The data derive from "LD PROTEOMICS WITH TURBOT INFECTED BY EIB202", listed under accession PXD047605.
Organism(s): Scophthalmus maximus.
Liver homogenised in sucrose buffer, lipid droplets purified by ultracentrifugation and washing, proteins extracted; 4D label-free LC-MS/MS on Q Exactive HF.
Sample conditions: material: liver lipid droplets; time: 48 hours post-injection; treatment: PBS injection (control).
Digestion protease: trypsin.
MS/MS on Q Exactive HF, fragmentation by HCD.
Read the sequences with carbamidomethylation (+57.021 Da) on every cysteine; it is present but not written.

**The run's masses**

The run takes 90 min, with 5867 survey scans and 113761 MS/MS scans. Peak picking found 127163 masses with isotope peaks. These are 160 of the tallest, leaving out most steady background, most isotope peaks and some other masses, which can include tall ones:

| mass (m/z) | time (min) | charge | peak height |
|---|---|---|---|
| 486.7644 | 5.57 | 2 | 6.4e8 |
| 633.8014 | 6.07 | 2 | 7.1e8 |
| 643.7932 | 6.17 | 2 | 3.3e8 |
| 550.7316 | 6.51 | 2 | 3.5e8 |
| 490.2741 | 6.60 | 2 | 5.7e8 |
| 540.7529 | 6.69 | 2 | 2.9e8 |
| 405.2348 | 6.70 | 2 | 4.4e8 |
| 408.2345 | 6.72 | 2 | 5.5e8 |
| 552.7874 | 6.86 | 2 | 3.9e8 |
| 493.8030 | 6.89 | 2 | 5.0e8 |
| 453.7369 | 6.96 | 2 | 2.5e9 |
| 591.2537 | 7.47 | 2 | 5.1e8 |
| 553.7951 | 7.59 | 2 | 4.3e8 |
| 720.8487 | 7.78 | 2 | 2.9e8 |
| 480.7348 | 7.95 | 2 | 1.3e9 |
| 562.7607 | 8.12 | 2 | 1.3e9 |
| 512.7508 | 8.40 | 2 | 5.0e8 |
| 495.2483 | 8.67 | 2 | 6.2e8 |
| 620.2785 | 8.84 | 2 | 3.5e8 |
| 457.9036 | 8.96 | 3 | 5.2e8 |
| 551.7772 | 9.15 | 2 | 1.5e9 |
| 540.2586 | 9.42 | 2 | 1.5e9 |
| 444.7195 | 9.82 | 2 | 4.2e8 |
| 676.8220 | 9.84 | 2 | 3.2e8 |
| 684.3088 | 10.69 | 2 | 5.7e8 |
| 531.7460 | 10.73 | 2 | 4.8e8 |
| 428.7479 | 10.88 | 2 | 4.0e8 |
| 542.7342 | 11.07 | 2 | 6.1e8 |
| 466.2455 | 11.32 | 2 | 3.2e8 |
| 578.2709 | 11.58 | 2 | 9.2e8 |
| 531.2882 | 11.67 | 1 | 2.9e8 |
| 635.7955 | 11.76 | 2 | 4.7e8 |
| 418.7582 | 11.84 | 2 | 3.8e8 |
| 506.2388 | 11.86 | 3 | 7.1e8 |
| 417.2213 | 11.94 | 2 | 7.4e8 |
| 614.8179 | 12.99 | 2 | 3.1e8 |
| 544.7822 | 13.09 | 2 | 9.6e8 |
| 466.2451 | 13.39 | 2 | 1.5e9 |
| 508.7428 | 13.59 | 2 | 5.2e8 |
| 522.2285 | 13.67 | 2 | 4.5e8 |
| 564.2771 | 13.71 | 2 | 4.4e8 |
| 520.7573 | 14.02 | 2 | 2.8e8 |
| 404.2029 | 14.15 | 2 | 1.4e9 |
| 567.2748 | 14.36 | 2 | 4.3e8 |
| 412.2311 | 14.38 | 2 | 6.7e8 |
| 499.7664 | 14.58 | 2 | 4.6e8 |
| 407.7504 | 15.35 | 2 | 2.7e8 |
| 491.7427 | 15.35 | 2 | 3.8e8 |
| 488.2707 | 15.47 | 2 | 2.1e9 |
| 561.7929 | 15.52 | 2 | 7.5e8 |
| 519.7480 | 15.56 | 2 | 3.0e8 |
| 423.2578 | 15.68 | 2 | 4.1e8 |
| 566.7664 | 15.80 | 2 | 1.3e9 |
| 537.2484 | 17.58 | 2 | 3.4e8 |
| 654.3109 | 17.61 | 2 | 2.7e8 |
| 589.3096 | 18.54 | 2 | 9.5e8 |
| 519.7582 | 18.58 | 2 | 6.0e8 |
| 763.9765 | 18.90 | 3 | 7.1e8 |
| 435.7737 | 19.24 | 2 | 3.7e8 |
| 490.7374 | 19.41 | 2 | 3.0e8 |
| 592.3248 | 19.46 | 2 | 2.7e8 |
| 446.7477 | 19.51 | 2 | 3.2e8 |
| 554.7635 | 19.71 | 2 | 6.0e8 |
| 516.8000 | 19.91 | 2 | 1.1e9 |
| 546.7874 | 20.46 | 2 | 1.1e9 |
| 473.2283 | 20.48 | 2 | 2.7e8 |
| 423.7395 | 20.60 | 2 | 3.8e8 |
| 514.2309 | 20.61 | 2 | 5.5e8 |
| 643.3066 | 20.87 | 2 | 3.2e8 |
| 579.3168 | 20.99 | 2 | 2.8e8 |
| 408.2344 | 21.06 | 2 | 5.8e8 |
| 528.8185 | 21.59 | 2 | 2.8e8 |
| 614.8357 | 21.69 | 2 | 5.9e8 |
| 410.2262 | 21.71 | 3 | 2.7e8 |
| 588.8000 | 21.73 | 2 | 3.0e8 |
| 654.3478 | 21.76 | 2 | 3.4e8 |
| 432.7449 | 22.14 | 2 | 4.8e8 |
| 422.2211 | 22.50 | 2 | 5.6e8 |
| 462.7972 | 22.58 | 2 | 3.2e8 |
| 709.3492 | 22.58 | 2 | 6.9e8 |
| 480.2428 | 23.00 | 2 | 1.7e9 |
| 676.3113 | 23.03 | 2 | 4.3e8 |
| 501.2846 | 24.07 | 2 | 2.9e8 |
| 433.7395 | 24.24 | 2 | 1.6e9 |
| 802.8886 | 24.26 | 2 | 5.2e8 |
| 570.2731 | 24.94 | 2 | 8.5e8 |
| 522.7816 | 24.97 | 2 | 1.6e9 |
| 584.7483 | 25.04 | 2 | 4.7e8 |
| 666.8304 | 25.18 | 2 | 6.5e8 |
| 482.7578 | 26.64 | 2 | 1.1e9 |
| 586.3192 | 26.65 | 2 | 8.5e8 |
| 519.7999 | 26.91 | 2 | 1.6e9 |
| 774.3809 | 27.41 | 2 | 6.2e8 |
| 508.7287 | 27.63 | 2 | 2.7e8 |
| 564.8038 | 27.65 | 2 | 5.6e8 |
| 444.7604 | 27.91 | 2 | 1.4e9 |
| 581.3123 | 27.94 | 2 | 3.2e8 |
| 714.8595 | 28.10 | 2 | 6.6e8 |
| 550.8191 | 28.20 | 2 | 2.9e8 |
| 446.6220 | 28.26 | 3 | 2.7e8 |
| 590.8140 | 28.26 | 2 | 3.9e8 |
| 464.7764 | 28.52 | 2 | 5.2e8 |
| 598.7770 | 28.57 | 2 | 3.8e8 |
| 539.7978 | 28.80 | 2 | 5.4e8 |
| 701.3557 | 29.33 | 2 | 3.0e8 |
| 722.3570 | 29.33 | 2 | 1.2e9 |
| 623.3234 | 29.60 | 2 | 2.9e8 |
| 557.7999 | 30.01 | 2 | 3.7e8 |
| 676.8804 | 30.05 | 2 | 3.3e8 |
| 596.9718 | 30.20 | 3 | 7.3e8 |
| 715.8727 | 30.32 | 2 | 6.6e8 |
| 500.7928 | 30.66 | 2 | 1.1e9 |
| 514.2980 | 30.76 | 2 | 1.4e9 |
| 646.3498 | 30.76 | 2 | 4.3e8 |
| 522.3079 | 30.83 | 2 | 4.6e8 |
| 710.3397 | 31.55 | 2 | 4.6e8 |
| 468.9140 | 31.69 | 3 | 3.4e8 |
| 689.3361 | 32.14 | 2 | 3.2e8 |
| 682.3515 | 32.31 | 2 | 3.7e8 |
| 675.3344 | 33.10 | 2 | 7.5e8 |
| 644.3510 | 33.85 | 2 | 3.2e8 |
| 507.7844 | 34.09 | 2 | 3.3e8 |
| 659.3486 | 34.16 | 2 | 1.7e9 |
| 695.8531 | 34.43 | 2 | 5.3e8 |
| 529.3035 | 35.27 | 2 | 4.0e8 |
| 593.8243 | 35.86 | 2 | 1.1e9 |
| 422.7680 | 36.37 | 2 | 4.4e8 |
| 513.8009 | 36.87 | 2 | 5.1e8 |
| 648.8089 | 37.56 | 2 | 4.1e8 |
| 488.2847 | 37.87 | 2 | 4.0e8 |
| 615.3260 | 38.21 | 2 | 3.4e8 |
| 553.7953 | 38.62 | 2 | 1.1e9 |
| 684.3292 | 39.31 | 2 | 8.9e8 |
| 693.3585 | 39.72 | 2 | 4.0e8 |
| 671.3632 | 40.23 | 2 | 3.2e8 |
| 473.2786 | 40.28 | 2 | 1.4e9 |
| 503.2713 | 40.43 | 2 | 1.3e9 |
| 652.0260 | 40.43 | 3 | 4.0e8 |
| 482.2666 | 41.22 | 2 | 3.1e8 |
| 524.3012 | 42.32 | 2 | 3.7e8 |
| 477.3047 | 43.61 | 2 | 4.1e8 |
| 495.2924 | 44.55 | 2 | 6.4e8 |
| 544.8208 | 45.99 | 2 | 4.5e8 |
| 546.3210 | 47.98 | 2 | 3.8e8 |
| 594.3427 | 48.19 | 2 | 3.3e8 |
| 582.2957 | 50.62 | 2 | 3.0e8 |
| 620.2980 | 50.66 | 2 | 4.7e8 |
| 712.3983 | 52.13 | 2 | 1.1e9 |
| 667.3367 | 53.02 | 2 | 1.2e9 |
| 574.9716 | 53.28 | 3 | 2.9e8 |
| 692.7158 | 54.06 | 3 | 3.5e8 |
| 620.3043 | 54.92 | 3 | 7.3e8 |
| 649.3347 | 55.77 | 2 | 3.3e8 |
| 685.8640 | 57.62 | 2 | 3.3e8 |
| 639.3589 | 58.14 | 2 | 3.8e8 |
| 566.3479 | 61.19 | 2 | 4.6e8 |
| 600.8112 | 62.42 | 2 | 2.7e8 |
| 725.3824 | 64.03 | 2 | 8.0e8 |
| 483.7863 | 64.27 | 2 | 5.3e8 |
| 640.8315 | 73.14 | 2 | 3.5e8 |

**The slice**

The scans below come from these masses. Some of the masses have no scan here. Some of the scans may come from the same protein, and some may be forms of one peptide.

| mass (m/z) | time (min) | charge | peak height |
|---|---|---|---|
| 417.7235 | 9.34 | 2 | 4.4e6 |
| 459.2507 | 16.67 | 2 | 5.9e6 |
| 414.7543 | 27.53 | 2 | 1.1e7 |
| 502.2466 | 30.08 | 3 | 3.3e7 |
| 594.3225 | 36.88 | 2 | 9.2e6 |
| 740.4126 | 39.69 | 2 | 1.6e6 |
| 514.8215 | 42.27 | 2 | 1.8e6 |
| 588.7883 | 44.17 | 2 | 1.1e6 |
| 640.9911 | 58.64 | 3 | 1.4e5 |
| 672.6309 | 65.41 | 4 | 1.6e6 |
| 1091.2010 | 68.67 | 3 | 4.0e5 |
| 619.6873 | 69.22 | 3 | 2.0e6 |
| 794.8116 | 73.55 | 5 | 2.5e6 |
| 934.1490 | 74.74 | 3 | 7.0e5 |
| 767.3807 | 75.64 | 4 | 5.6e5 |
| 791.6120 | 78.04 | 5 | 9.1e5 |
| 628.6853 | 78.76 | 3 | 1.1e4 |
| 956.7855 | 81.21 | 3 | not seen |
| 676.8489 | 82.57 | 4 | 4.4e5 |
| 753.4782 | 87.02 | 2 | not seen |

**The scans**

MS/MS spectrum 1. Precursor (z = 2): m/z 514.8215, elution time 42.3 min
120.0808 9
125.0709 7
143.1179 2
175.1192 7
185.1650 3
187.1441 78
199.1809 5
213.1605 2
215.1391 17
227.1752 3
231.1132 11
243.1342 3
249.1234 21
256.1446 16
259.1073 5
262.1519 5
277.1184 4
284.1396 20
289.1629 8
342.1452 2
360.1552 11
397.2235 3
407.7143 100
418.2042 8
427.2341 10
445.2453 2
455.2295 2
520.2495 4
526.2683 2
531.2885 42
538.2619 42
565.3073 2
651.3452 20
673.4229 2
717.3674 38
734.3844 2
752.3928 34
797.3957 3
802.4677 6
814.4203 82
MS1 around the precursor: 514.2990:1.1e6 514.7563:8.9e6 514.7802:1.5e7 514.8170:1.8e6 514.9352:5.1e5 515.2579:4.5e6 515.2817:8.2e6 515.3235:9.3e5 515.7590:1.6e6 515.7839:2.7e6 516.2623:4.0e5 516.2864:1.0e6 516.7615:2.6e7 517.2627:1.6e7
Putative peptide: no peptide assigned

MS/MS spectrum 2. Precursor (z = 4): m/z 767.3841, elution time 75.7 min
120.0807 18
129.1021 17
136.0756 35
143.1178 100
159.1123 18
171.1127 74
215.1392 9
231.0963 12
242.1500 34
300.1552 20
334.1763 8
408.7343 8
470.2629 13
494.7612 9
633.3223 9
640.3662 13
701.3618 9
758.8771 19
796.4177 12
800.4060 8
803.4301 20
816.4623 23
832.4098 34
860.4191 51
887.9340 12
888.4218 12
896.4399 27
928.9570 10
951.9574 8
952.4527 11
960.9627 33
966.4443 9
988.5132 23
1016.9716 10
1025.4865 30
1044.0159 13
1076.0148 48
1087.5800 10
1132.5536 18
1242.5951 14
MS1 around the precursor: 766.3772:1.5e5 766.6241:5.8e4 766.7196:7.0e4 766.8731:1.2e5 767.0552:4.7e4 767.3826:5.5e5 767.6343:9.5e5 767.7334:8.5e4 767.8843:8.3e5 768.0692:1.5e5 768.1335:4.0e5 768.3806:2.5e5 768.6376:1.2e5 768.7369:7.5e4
Putative peptide: AVAVELGYLTEEQFDQWVKPSDM(ox)LGPK, probability 0.99
Protein: Fumarate hydratase, mitochondrial (fh, A0A2U9C5M1)
Explained peaks: y8+ (860.4191); y9+ (988.5132); y9++ (494.7612); y10+ (1087.5800); y12++ (701.3618); y13++ (758.8771); y14++ (832.4098); y15++ (896.4399); y16++ (960.9627); y17++ (1025.4865); y18++ (1076.0148); y19++ (1132.5536); y21++ (1242.5951); b2+ (171.1127); b3+ (242.1500); b5+ (470.2629); b7+ (640.3662); b8+ (803.4301); y1-H2O+ (129.1021); y8-CH4SO+ (796.4177); y15-NH3++ (887.9340); y16-CH4SO++ (928.9570); y16-H2O++ (951.9574); y16-NH3++ (952.4527); y17-NH3++ (1016.9716); a2+ (143.1178); internal-LT (215.1392); internal-TE (231.0963); internal-AVE (300.1552); internal-LGY (334.1763); F immonium (120.0807); Y immonium (136.0756)

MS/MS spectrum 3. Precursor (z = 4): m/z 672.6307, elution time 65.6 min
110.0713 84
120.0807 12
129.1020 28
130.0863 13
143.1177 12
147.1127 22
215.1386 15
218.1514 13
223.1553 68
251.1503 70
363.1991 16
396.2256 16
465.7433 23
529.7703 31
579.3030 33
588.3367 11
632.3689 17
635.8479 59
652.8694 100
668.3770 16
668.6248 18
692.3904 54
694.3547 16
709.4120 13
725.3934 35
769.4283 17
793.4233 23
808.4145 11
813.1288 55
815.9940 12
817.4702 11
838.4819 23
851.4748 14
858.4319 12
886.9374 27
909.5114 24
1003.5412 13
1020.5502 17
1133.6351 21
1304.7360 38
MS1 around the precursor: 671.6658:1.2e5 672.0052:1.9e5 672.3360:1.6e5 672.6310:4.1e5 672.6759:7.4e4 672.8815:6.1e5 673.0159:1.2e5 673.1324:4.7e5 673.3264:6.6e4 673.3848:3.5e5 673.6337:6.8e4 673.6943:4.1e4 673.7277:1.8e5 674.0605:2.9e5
Putative peptide: HIAAATEVHQVLIPGLQALHDALAAK, probability 0.99
Protein: Fumarate hydratase, mitochondrial (fh, A0A2U9C5M1)
Explained peaks: y1+ (147.1127); y2+ (218.1514); y6+ (588.3367); y7+ (725.3934); y7++ (363.1991); y8+ (838.4819); y9+ (909.5114); y13+ (1304.7360); y13++ (652.8694); y14++ (709.4120); y18+++ (632.3689); y24+++ (813.1288); b2+ (251.1503); b7+ (694.3547); b8+ (793.4233); b9++ (465.7433); b10++ (529.7703); b11++ (579.3030); b12++ (635.8479); b13++ (692.3904); b15++ (769.4283); y1-H2O+ (129.1020); y1-NH3+ (130.0863); y10-NH3+ (1020.5502); y11-NH3+ (1133.6351); b16-NH3++ (817.4702); a2+ (223.1553); precursor-NH3++++ (668.3770); internal-PGLQ (396.2256); H immonium (110.0713); precursor-NH3++++ isotope (668.6248)

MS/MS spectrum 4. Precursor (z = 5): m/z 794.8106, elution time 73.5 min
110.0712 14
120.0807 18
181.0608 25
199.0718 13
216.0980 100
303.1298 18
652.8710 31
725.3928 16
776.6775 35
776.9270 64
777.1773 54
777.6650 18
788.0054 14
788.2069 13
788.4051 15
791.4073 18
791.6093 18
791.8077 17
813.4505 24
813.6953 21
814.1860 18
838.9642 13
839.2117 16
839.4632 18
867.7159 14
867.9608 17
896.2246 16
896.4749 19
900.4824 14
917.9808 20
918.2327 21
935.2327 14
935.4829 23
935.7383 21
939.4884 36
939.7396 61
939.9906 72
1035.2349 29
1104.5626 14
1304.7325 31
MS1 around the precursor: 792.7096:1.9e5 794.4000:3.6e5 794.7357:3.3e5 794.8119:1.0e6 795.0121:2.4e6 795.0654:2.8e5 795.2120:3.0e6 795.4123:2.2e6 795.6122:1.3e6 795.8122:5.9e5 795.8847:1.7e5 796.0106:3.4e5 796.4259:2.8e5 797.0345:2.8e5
Relative to scan 3, this peptide measures about 1282.52 Da heavier. The peaks in common include that scan's y7+, y13+ and y13++.
Putative peptide: SQSSNDTFPTAM(ox)HIAAATEVHQVLIPGLQALHDALAAK, probability 0.60
Protein: Fumarate hydratase, mitochondrial (fh, A0A2U9C5M1), if the peptide is right
Explained peaks: y7+ (725.3928); y13+ (1304.7325); y13++ (652.8710); y30+++ (1035.2349); b2+ (216.0980); b3+ (303.1298); b2-NH3+ (199.0718); precursor-NH3^5 (791.4073); H immonium (110.0712); F immonium (120.0807); precursor-NH3^5 isotope (791.6093); precursor-NH3^5 2nd isotope (791.8077)

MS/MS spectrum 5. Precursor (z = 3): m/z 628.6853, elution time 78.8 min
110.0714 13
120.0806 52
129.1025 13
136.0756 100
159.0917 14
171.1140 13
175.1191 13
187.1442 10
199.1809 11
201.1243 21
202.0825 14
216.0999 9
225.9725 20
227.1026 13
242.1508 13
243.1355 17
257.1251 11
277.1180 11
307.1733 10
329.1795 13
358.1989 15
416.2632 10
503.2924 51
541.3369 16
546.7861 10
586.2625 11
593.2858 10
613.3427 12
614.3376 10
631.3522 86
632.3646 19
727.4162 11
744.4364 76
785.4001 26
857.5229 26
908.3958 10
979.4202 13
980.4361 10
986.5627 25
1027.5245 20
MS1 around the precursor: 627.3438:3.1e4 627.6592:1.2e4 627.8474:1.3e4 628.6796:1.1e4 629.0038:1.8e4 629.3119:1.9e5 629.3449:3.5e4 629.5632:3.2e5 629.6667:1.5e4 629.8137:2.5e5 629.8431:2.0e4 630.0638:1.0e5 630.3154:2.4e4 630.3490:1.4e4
Putative peptide: LSQLVDEIEILQSQLR, probability 0.99
Protein: Myotubularin phosphatase domain-containing protein (F2P81_004549, A0A6A4TMJ7)
Explained peaks: y1+ (175.1191); y3+ (416.2632); y4+ (503.2924); y5+ (631.3522); y6+ (744.4364); y7+ (857.5229); y8+ (986.5627); b2+ (201.1243); b3+ (329.1795); b5+ (541.3369); b7+ (785.4001); b9+ (1027.5245); y5-H2O+ (613.3427); y5-NH3+ (614.3376); y5-H2O++ (307.1733); y6-NH3+ (727.4162); internal-SQ (216.0999); internal-QL (242.1508); internal-EI (243.1355)

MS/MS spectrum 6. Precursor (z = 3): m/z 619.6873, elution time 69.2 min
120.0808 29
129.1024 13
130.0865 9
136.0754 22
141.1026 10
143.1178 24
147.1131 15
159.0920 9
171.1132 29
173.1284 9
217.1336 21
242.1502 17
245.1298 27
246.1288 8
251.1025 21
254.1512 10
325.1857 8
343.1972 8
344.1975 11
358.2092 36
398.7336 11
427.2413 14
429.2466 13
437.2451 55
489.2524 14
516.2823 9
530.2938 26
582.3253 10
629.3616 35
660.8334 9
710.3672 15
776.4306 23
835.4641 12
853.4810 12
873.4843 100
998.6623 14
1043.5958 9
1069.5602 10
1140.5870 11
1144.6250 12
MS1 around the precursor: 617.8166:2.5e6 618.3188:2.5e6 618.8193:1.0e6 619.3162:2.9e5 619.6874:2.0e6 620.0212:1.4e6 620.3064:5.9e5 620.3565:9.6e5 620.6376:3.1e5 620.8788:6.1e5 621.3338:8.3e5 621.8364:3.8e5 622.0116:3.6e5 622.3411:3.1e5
Putative peptide: VAATVASLTGLPFVTAPNK, probability 0.99
Protein: Fumarate hydratase, mitochondrial (fh, A0A2U9C5M1)
Explained peaks: y1+ (147.1131); y3+ (358.2092); y4+ (429.2466); y5+ (530.2938); y6+ (629.3616); y7+ (776.4306); y8+ (873.4843); y8++ (437.2451); y10+ (1043.5958); b2+ (171.1132); b3+ (242.1502); b4+ (343.1972); y1-H2O+ (129.1024); y1-NH3+ (130.0865); y17-NH3++ (835.4641); b4-H2O+ (325.1857); b7-H2O+ (582.3253); b10-H2O+ (853.4810); a2+ (143.1178); internal-PF-CO (217.1336); internal-PF (245.1298); internal-PFV (344.1975); internal-PFVTA (516.2823); F immonium (120.0808)

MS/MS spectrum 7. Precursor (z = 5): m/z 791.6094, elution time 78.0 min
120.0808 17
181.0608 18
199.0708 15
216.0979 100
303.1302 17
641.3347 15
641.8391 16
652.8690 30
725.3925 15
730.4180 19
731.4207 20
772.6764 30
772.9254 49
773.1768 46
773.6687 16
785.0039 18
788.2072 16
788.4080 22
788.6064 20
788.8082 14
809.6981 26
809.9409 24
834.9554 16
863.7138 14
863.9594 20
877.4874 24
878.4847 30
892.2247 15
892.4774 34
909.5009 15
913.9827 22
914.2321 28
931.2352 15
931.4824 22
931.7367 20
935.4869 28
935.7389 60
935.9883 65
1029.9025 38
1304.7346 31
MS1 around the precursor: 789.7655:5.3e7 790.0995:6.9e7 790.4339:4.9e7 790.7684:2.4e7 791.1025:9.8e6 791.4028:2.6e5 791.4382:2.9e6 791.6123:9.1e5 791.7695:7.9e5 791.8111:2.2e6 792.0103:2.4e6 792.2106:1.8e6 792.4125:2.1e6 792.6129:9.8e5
Compared with scan 3, the neutral mass is about 1266.52 Da heavier. The peaks in common include scan 3's y7+, y13+ and y13++.
Putative peptide: SQSSNDTFPTAMHIAAATEVHQVLIPGLQALHDALAAK, probability 0.60
Protein: Fumarate hydratase, mitochondrial (fh, A0A2U9C5M1), if the peptide is right
Explained peaks: y7+ (725.3925); y13+ (1304.7346); y13++ (652.8690); y30+++ (1029.9025); b2+ (216.0979); b3+ (303.1302); b2-NH3+ (199.0708); precursor-NH3^5 (788.2072); F immonium (120.0808); precursor-NH3^5 isotope (788.4080); precursor-NH3^5 2nd isotope (788.6064); precursor-NH3^5 3rd isotope (788.8082)

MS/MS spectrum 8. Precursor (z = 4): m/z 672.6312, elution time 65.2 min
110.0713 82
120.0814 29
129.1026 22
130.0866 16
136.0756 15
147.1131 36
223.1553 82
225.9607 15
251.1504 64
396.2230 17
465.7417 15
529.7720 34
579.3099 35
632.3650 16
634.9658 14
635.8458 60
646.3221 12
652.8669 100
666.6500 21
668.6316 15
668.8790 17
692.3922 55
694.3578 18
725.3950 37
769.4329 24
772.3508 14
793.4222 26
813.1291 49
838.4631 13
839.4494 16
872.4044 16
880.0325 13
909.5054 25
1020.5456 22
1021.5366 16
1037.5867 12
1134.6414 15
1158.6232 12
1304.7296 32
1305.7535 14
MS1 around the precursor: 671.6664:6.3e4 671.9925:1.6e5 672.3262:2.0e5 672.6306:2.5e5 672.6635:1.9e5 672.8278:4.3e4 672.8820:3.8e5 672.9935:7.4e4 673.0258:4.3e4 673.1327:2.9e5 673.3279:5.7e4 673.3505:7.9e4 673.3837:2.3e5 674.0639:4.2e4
The same precursor as scan 3 and at about the same time. Recurring here: that scan's y1+, y7+, y8+, y9+, y13+, y13++, y18+++ and y24+++.
Putative peptide: HIAAATEVHQVLIPGLQALHDALAAK, probability 0.99
Protein: Fumarate hydratase, mitochondrial (fh, A0A2U9C5M1)
Explained peaks: y1+ (147.1131); y7+ (725.3950); y8+ (838.4631); y9+ (909.5054); y10+ (1037.5867); y13+ (1304.7296); y13++ (652.8669); y18+++ (632.3650); y24+++ (813.1291); b2+ (251.1504); b7+ (694.3578); b8+ (793.4222); b9++ (465.7417); b10++ (529.7720); b11++ (579.3099); b12++ (635.8458); b13++ (692.3922); b15++ (769.4329); y1-H2O+ (129.1026); y1-NH3+ (130.0866); y10-NH3+ (1020.5456); a2+ (223.1553); internal-PGLQ (396.2230); H immonium (110.0713)

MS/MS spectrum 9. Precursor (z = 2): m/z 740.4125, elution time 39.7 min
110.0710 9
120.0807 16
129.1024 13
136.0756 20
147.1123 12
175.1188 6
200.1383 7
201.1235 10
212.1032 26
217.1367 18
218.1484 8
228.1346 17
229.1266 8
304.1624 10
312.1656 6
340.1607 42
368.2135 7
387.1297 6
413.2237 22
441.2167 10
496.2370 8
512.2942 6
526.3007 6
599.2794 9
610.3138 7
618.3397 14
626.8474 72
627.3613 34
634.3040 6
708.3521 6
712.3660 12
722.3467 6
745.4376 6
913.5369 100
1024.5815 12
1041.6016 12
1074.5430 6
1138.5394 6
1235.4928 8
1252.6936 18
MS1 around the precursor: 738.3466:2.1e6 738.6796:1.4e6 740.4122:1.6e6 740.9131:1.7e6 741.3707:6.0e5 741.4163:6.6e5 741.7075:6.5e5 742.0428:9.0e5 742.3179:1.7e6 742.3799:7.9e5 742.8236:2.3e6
Putative peptide: LNPNQPASLDVLAK, probability 0.90
Protein: acireductone dioxygenase (Fe(2+)-requiring) (SMAX5B_016008, A0A2U9CL35)
Explained peaks: y1+ (147.1123); y2+ (218.1484); y7+ (745.4376); y9+ (913.5369); y10+ (1041.6016); y12+ (1252.6936); y12++ (626.8474); b2+ (228.1346); y1-H2O+ (129.1024); y2-NH3+ (201.1235); y10-NH3+ (1024.5815); y10-H2O++ (512.2942); y12-NH3++ (618.3397); a2+ (200.1383); internal-NP (212.1032); internal-PNQ (340.1607)

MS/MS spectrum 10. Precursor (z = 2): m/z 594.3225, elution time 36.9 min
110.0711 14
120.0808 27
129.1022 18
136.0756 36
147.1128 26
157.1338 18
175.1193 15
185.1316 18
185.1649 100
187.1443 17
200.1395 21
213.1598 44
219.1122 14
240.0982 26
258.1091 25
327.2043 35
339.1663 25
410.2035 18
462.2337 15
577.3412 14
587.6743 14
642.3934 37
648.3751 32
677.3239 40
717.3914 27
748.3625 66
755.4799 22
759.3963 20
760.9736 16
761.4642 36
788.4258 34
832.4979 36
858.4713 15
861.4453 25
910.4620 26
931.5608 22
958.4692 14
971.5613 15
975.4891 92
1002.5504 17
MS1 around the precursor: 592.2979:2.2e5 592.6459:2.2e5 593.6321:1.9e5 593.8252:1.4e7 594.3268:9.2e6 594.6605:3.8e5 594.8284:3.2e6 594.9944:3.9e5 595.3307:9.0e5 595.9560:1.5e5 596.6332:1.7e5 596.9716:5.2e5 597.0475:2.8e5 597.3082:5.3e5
Putative peptide: LVNLASQWEK, probability 0.99
Protein: Coiled-coil domain-containing protein 22 (F2P81_011870, A0A6A4SWT5)
Explained peaks: y1+ (147.1128); y3+ (462.2337); y5+ (677.3239); y5++ (339.1663); y6+ (748.3625); y7+ (861.4453); y8+ (975.4891); b2+ (213.1598); b3+ (327.2043); y1-H2O+ (129.1022); y8-NH3+ (958.4692); a2+ (185.1649)
Probable second peptide in the scan: EQVALAVAM(ox)IK/2 at m/z 594.84, with b2+ (258.1091); y5+ (577.3412); y6+ (648.3751); y7+ (761.4642); y8+ (832.4979); y9+ (931.5608)

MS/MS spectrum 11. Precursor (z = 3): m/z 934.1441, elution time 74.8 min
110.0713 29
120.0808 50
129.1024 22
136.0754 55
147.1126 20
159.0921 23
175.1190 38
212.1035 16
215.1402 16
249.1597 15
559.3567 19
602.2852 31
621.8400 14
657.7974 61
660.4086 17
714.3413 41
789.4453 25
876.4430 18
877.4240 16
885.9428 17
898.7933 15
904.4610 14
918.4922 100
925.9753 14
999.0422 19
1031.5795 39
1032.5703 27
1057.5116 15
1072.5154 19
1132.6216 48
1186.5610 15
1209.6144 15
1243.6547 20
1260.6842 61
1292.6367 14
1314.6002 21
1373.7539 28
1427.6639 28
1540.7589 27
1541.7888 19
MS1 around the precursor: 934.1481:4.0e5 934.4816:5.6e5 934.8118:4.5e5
Putative peptide: YLAALHENCNQLIQTIEETGTILR, probability 0.90
Protein: Coiled-coil domain-containing protein 22 (F2P81_011870, A0A6A4SWT5)
Explained peaks: y1+ (175.1190); y5+ (559.3567); y6+ (660.4086); y7+ (789.4453); y8+ (918.4922); y9+ (1031.5795); y10+ (1132.6216); y11+ (1260.6842); y12+ (1373.7539); b11+ (1314.6002); b11++ (657.7974); b12+ (1427.6639); b12++ (714.3413); b13+ (1540.7589); y11-NH3+ (1243.6547); y11-H2O++ (621.8400); b15-H2O++ (876.4430); a2+ (249.1597); internal-TI (215.1402); H immonium (110.0713); Y immonium (136.0754)

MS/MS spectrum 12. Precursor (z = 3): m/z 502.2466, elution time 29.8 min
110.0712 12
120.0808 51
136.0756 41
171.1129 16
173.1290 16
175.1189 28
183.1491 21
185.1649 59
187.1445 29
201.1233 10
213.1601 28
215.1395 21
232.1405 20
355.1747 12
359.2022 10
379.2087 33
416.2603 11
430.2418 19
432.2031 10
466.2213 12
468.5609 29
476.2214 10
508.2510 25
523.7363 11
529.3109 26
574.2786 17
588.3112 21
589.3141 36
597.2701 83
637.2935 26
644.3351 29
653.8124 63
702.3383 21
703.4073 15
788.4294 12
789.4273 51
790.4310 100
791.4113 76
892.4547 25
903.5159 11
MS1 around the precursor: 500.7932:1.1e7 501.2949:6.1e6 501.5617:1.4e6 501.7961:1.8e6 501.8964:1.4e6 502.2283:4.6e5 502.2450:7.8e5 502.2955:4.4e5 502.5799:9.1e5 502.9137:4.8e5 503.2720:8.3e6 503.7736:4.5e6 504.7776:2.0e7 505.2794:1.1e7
Putative peptide: TPIFDRPSDWDR, probability 0.99
Protein: Myotubularin phosphatase domain-containing protein (F2P81_004549, A0A6A4TMJ7)
Explained peaks: y1+ (175.1189); y3+ (476.2214); y7++ (466.2213); y8++ (523.7363); y9++ (597.2701); y10++ (653.8124); y11++ (702.3383); y11+++ (468.5609); a2+ (171.1129); F immonium (120.0808)
Probable second peptide in the scan: FFHAAYEEEFGR/3 at m/z 501.56, with y2+ (232.1405); y3+ (379.2087); b3+ (432.2031); y4+ (508.2510); b5+ (574.2786); y5+ (637.2935)

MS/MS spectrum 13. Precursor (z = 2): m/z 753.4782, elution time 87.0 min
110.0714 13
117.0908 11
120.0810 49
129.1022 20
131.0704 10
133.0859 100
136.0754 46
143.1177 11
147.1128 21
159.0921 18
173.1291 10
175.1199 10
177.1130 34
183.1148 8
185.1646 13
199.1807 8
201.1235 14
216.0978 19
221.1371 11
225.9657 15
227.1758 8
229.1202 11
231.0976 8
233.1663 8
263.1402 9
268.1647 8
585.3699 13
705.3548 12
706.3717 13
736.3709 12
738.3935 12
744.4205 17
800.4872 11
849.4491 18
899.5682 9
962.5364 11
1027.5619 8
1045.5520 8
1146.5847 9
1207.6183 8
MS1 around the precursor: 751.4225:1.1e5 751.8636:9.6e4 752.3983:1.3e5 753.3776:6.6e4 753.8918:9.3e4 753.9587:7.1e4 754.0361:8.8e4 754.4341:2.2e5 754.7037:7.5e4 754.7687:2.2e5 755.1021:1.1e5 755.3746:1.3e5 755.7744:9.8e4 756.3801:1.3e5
Putative peptide: none found

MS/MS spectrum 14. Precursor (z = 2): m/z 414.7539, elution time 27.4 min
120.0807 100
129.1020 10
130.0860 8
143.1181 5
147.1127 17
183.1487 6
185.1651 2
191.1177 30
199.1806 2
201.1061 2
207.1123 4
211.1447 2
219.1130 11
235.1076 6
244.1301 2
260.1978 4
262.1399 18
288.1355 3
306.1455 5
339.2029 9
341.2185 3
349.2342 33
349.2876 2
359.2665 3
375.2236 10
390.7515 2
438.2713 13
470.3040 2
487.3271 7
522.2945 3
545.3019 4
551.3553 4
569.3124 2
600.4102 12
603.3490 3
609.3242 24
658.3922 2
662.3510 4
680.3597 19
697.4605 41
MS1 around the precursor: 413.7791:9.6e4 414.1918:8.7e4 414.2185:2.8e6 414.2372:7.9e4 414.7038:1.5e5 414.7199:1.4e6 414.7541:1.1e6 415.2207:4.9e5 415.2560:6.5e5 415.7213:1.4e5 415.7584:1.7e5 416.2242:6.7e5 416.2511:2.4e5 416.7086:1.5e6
Putative peptide: MPIQVIK, probability 0.99
Protein: Fumarate hydratase, mitochondrial (fh, A0A2U9C5M1)
Explained peaks: y1+ (147.1127); y2+ (260.1978); y3+ (359.2665); y4+ (487.3271); y5+ (600.4102); y6+ (697.4605); y6++ (349.2342); b5+ (569.3124); y1-H2O+ (129.1020); y1-NH3+ (130.0860); y4-NH3+ (470.3040); a2+ (201.1061); internal-PIQ (339.2029); internal-IQV (341.2185); internal-PIQV (438.2713); internal-PIQVI (551.3553)

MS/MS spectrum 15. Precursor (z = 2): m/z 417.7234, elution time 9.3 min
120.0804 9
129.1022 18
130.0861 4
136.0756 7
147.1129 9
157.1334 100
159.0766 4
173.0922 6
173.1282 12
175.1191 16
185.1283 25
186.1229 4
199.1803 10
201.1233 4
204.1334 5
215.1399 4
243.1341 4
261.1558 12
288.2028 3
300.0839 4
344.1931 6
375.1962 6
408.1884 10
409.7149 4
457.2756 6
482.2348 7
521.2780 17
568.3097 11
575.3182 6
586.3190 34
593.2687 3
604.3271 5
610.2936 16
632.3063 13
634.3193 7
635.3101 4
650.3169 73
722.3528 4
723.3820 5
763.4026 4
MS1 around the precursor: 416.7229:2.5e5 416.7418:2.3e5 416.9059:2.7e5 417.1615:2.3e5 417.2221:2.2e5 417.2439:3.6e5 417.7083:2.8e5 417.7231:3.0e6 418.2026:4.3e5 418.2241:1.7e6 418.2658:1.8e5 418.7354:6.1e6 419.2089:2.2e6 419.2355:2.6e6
Putative peptide: AIEIM(ox)GGK, probability 0.99
Protein: Fumarate hydratase, mitochondrial (fh, A0A2U9C5M1)
Explained peaks: y1+ (147.1129); y2+ (204.1334); y3+ (261.1558); y4+ (408.1884); y5+ (521.2780); y6+ (650.3169); y7+ (763.4026); b2+ (185.1283); y1-H2O+ (129.1022); y1-NH3+ (130.0861); y2-H2O+ (186.1229); y4-CH4SO+ (344.1931); y5-CH4SO+ (457.2756); y6-CH4SO+ (586.3190); y6-H2O+ (632.3063); a2+ (157.1334); internal-IE-CO (215.1399); internal-IE (243.1341)

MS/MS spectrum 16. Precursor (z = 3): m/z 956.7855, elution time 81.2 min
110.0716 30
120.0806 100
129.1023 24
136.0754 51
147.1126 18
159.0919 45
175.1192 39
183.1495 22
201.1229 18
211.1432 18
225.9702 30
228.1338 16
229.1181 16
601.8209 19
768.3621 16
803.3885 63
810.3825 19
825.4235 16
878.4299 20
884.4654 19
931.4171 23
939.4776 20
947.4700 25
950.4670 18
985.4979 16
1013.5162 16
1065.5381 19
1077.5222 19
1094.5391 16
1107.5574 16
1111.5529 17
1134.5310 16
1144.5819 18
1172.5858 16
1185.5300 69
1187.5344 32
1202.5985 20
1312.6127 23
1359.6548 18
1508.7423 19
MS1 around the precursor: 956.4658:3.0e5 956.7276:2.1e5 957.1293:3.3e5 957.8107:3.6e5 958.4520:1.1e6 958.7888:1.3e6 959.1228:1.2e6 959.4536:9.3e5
Putative peptide: AIPAGEDQ(deam)AVYFPPVWDWSQQFSTK, probability 0.20; else AIPAGEDQAVYFPPVWDWSQQFSTK at M+1, probability 0.15
The 1 Da shift has two readings: isotope or deamidation.
Protein: Myotubularin phosphatase domain-containing protein (F2P81_004549, A0A6A4TMJ7), if the peptide is right
Explained peaks for the leading candidate: y1+ (147.1126); y7+ (825.4235); y10+ (1312.6127); y12+ (1508.7423); y13++ (803.3885); y1-H2O+ (129.1023); y3-H2O++ (159.0919); F immonium (120.0806); Y immonium (136.0754)

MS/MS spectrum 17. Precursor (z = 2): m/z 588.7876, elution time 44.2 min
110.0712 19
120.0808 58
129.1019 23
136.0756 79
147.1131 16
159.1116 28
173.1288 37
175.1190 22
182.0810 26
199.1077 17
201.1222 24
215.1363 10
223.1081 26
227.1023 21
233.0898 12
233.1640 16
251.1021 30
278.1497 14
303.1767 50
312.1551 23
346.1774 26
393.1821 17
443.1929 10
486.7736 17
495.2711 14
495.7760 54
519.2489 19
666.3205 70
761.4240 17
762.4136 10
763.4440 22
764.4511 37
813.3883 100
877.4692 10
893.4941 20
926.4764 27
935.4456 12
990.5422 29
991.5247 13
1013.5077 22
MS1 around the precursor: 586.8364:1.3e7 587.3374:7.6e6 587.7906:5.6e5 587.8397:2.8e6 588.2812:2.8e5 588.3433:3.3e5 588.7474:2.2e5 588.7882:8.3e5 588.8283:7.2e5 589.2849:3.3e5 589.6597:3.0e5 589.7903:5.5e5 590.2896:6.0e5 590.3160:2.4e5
Putative peptide: YSIFFTDQR, probability 0.99
Protein: Myotubularin phosphatase domain-containing protein (F2P81_004549, A0A6A4TMJ7)
Explained peaks: y1+ (175.1190); y2+ (303.1767); y4+ (519.2489); y5+ (666.3205); y6+ (813.3883); y7+ (926.4764); y8+ (1013.5077); b2+ (251.1021); b2-H2O+ (233.0898); b3-H2O+ (346.1774); a2+ (223.1081); internal-SI-CO (173.1288); internal-SI (201.1222); F immonium (120.0808); Y immonium (136.0756)

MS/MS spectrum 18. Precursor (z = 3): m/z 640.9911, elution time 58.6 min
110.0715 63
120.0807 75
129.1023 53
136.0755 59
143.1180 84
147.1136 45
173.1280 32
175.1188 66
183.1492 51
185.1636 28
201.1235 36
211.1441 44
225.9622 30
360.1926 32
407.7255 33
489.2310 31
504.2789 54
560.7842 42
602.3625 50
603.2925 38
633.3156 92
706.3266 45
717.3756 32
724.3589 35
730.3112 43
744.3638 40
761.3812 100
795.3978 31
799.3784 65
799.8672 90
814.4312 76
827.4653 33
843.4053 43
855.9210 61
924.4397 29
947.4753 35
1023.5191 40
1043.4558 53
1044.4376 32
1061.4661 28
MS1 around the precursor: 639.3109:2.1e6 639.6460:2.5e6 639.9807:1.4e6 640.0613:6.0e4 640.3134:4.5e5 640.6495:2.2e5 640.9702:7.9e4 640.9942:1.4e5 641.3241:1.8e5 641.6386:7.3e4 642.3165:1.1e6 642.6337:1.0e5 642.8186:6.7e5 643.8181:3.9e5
Putative peptide: LPLWCWNHPN(deam)GSALVR, probability 0.90
Protein: Myotubularin phosphatase domain-containing protein (F2P81_004549, A0A6A4TMJ7)
Explained peaks: y1+ (175.1188); y6+ (602.3625); y7+ (717.3756); y8+ (814.4312); y8++ (407.7255); y12++ (706.3266); y13++ (799.3784); y14++ (855.9210); y15+++ (603.2925); b2+ (211.1441); a2+ (183.1492); H immonium (110.0715)

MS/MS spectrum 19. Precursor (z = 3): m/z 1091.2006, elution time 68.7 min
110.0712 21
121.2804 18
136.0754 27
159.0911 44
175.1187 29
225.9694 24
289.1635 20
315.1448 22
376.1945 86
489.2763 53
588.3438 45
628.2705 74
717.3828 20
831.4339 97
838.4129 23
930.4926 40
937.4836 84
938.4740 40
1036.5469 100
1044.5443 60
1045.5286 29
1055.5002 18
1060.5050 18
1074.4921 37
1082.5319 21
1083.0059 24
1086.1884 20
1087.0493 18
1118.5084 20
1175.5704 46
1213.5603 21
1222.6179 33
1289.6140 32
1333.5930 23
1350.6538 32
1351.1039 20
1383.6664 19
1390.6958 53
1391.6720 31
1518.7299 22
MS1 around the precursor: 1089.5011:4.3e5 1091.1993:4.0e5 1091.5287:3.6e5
Putative peptide: LDDHFPLVVWQTGSGTQTNMNVNEVISNR, probability 0.99
Protein: Fumarate hydratase, mitochondrial (fh, A0A2U9C5M1)
Explained peaks: y1+ (175.1187); y2+ (289.1635); y3+ (376.1945); y4+ (489.2763); y5+ (588.3438); y6+ (717.3828); y7+ (831.4339); y8+ (930.4926); y9+ (1044.5443); y10+ (1175.5704); y11+ (1289.6140); y12+ (1390.6958); y13+ (1518.7299); y20++ (1118.5084); b5+ (628.2705); b7+ (838.4129); b8+ (937.4836); b9+ (1036.5469); b10+ (1222.6179); b24-H2O++ (1333.5930); b25-NH3++ (1383.6664); internal-WQ (315.1448); H immonium (110.0712); W immonium (159.0911)

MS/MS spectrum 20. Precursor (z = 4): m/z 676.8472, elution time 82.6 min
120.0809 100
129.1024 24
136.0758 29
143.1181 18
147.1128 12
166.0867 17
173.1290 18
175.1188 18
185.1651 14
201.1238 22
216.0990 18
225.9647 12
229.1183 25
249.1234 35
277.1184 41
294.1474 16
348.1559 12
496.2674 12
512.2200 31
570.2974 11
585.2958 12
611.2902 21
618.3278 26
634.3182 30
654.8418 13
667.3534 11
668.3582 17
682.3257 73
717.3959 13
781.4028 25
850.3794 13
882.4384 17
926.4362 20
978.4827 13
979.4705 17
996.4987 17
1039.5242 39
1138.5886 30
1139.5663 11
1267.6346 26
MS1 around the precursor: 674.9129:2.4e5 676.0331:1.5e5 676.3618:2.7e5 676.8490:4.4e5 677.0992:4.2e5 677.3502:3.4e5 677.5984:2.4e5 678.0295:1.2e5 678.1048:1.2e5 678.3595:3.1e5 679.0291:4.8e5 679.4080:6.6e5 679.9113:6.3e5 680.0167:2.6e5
Putative peptide: FEALAAHDALVELSGALNTVAVSMM(ox)K, probability 0.85; else FEALAAHDALVELSGALNTVAVSM(ox)MK, probability 0.10
Same sequence; the site is what is uncertain.
Protein: Fumarate hydratase, mitochondrial (fh, A0A2U9C5M1)
Explained peaks for the leading candidate: y1+ (147.1128); y2+ (294.1474); y4+ (512.2200); y5+ (611.2902); y6+ (682.3257); y7+ (781.4028); y8+ (882.4384); b2+ (277.1184); b3+ (348.1559); b9+ (926.4362); b10+ (1039.5242); b11+ (1138.5886); b12+ (1267.6346); b12++ (634.3182); y1-H2O+ (129.1024); y6-CH4SO+ (618.3278); y7-CH4SO+ (717.3959); y9-H2O+ (978.4827); b6-H2O+ (585.2958); a2+ (249.1234); internal-LS-CO (173.1290); internal-LS (201.1238); internal-NT (216.0990); internal-VE (229.1183); F immonium (120.0809)

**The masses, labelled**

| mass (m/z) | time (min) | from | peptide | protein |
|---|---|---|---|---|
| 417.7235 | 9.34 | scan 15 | AIEIM(ox)GGK | Fumarate hydratase, mitochondrial (A0A2U9C5M1) |
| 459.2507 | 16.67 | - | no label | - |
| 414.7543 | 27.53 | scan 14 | MPIQVIK | Fumarate hydratase, mitochondrial (A0A2U9C5M1) |
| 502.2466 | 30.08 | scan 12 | TPIFDRPSDWDR | Myotubularin phosphatase domain-containing protein (A0A6A4TMJ7) |
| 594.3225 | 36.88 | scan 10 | LVNLASQWEK | Coiled-coil domain-containing protein 22 (A0A6A4SWT5) |
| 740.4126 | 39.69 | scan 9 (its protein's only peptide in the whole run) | LNPNQPASLDVLAK | acireductone dioxygenase (Fe(2+)-requiring) (A0A2U9CL35) (rests on one peptide) |
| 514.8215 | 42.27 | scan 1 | no label | - |
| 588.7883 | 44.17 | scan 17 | YSIFFTDQR | Myotubularin phosphatase domain-containing protein (A0A6A4TMJ7) |
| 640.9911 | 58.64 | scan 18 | LPLWCWNHPN(deam)GSALVR | Myotubularin phosphatase domain-containing protein (A0A6A4TMJ7) |
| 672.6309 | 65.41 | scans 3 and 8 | HIAAATEVHQVLIPGLQALHDALAAK | Fumarate hydratase, mitochondrial (A0A2U9C5M1) |
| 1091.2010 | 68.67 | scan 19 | LDDHFPLVVWQTGSGTQTNMNVNEVISNR | Fumarate hydratase, mitochondrial (A0A2U9C5M1) |
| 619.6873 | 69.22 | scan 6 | VAATVASLTGLPFVTAPNK | Fumarate hydratase, mitochondrial (A0A2U9C5M1) |
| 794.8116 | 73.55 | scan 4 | SQSSNDTFPTAM(ox)HIAAATEVHQVLIPGLQALHDALAAK (uncertain) | Fumarate hydratase, mitochondrial (A0A2U9C5M1), if the peptide is right |
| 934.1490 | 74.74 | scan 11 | YLAALHENCNQLIQTIEETGTILR | Coiled-coil domain-containing protein 22 (A0A6A4SWT5) |
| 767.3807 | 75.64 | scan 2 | AVAVELGYLTEEQFDQWVKPSDM(ox)LGPK | Fumarate hydratase, mitochondrial (A0A2U9C5M1) |
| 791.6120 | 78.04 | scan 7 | SQSSNDTFPTAMHIAAATEVHQVLIPGLQALHDALAAK (uncertain) | Fumarate hydratase, mitochondrial (A0A2U9C5M1), if the peptide is right |
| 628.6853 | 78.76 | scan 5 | LSQLVDEIEILQSQLR | Myotubularin phosphatase domain-containing protein (A0A6A4TMJ7) |
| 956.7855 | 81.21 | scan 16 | AIPAGEDQ(deam)AVYFPPVWDWSQQFSTK (only a guess) | Myotubularin phosphatase domain-containing protein (A0A6A4TMJ7), if the peptide is right |
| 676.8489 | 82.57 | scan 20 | FEALAAHDALVELSGALNTVAVSMM(ox)K (site uncertain) | Fumarate hydratase, mitochondrial (A0A2U9C5M1) |
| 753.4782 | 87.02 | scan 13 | no label | - |

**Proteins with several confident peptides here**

- Scans 2, 3, 6, 8, 14, 15, 19 and 20: 7 peptides of Fumarate hydratase, mitochondrial (fh, A0A2U9C5M1). These scans cover residues 77-83, 121-157, 185-210, 282-326 and 473-499 of its 499 residues. Scans 4 and 7 may belong here too.
- Scans 5, 12, 17 and 18: 4 peptides of Myotubularin phosphatase domain-containing protein (F2P81_004549, A0A6A4TMJ7). These scans cover residues 304-315, 358-382 and 792-807 of its 892 residues. Scan 16 may belong here too.
- Scans 10 and 11: 2 peptides of Coiled-coil domain-containing protein 22 (F2P81_011870, A0A6A4SWT5). These scans cover residues 335-344 and 480-503 of its 902 residues.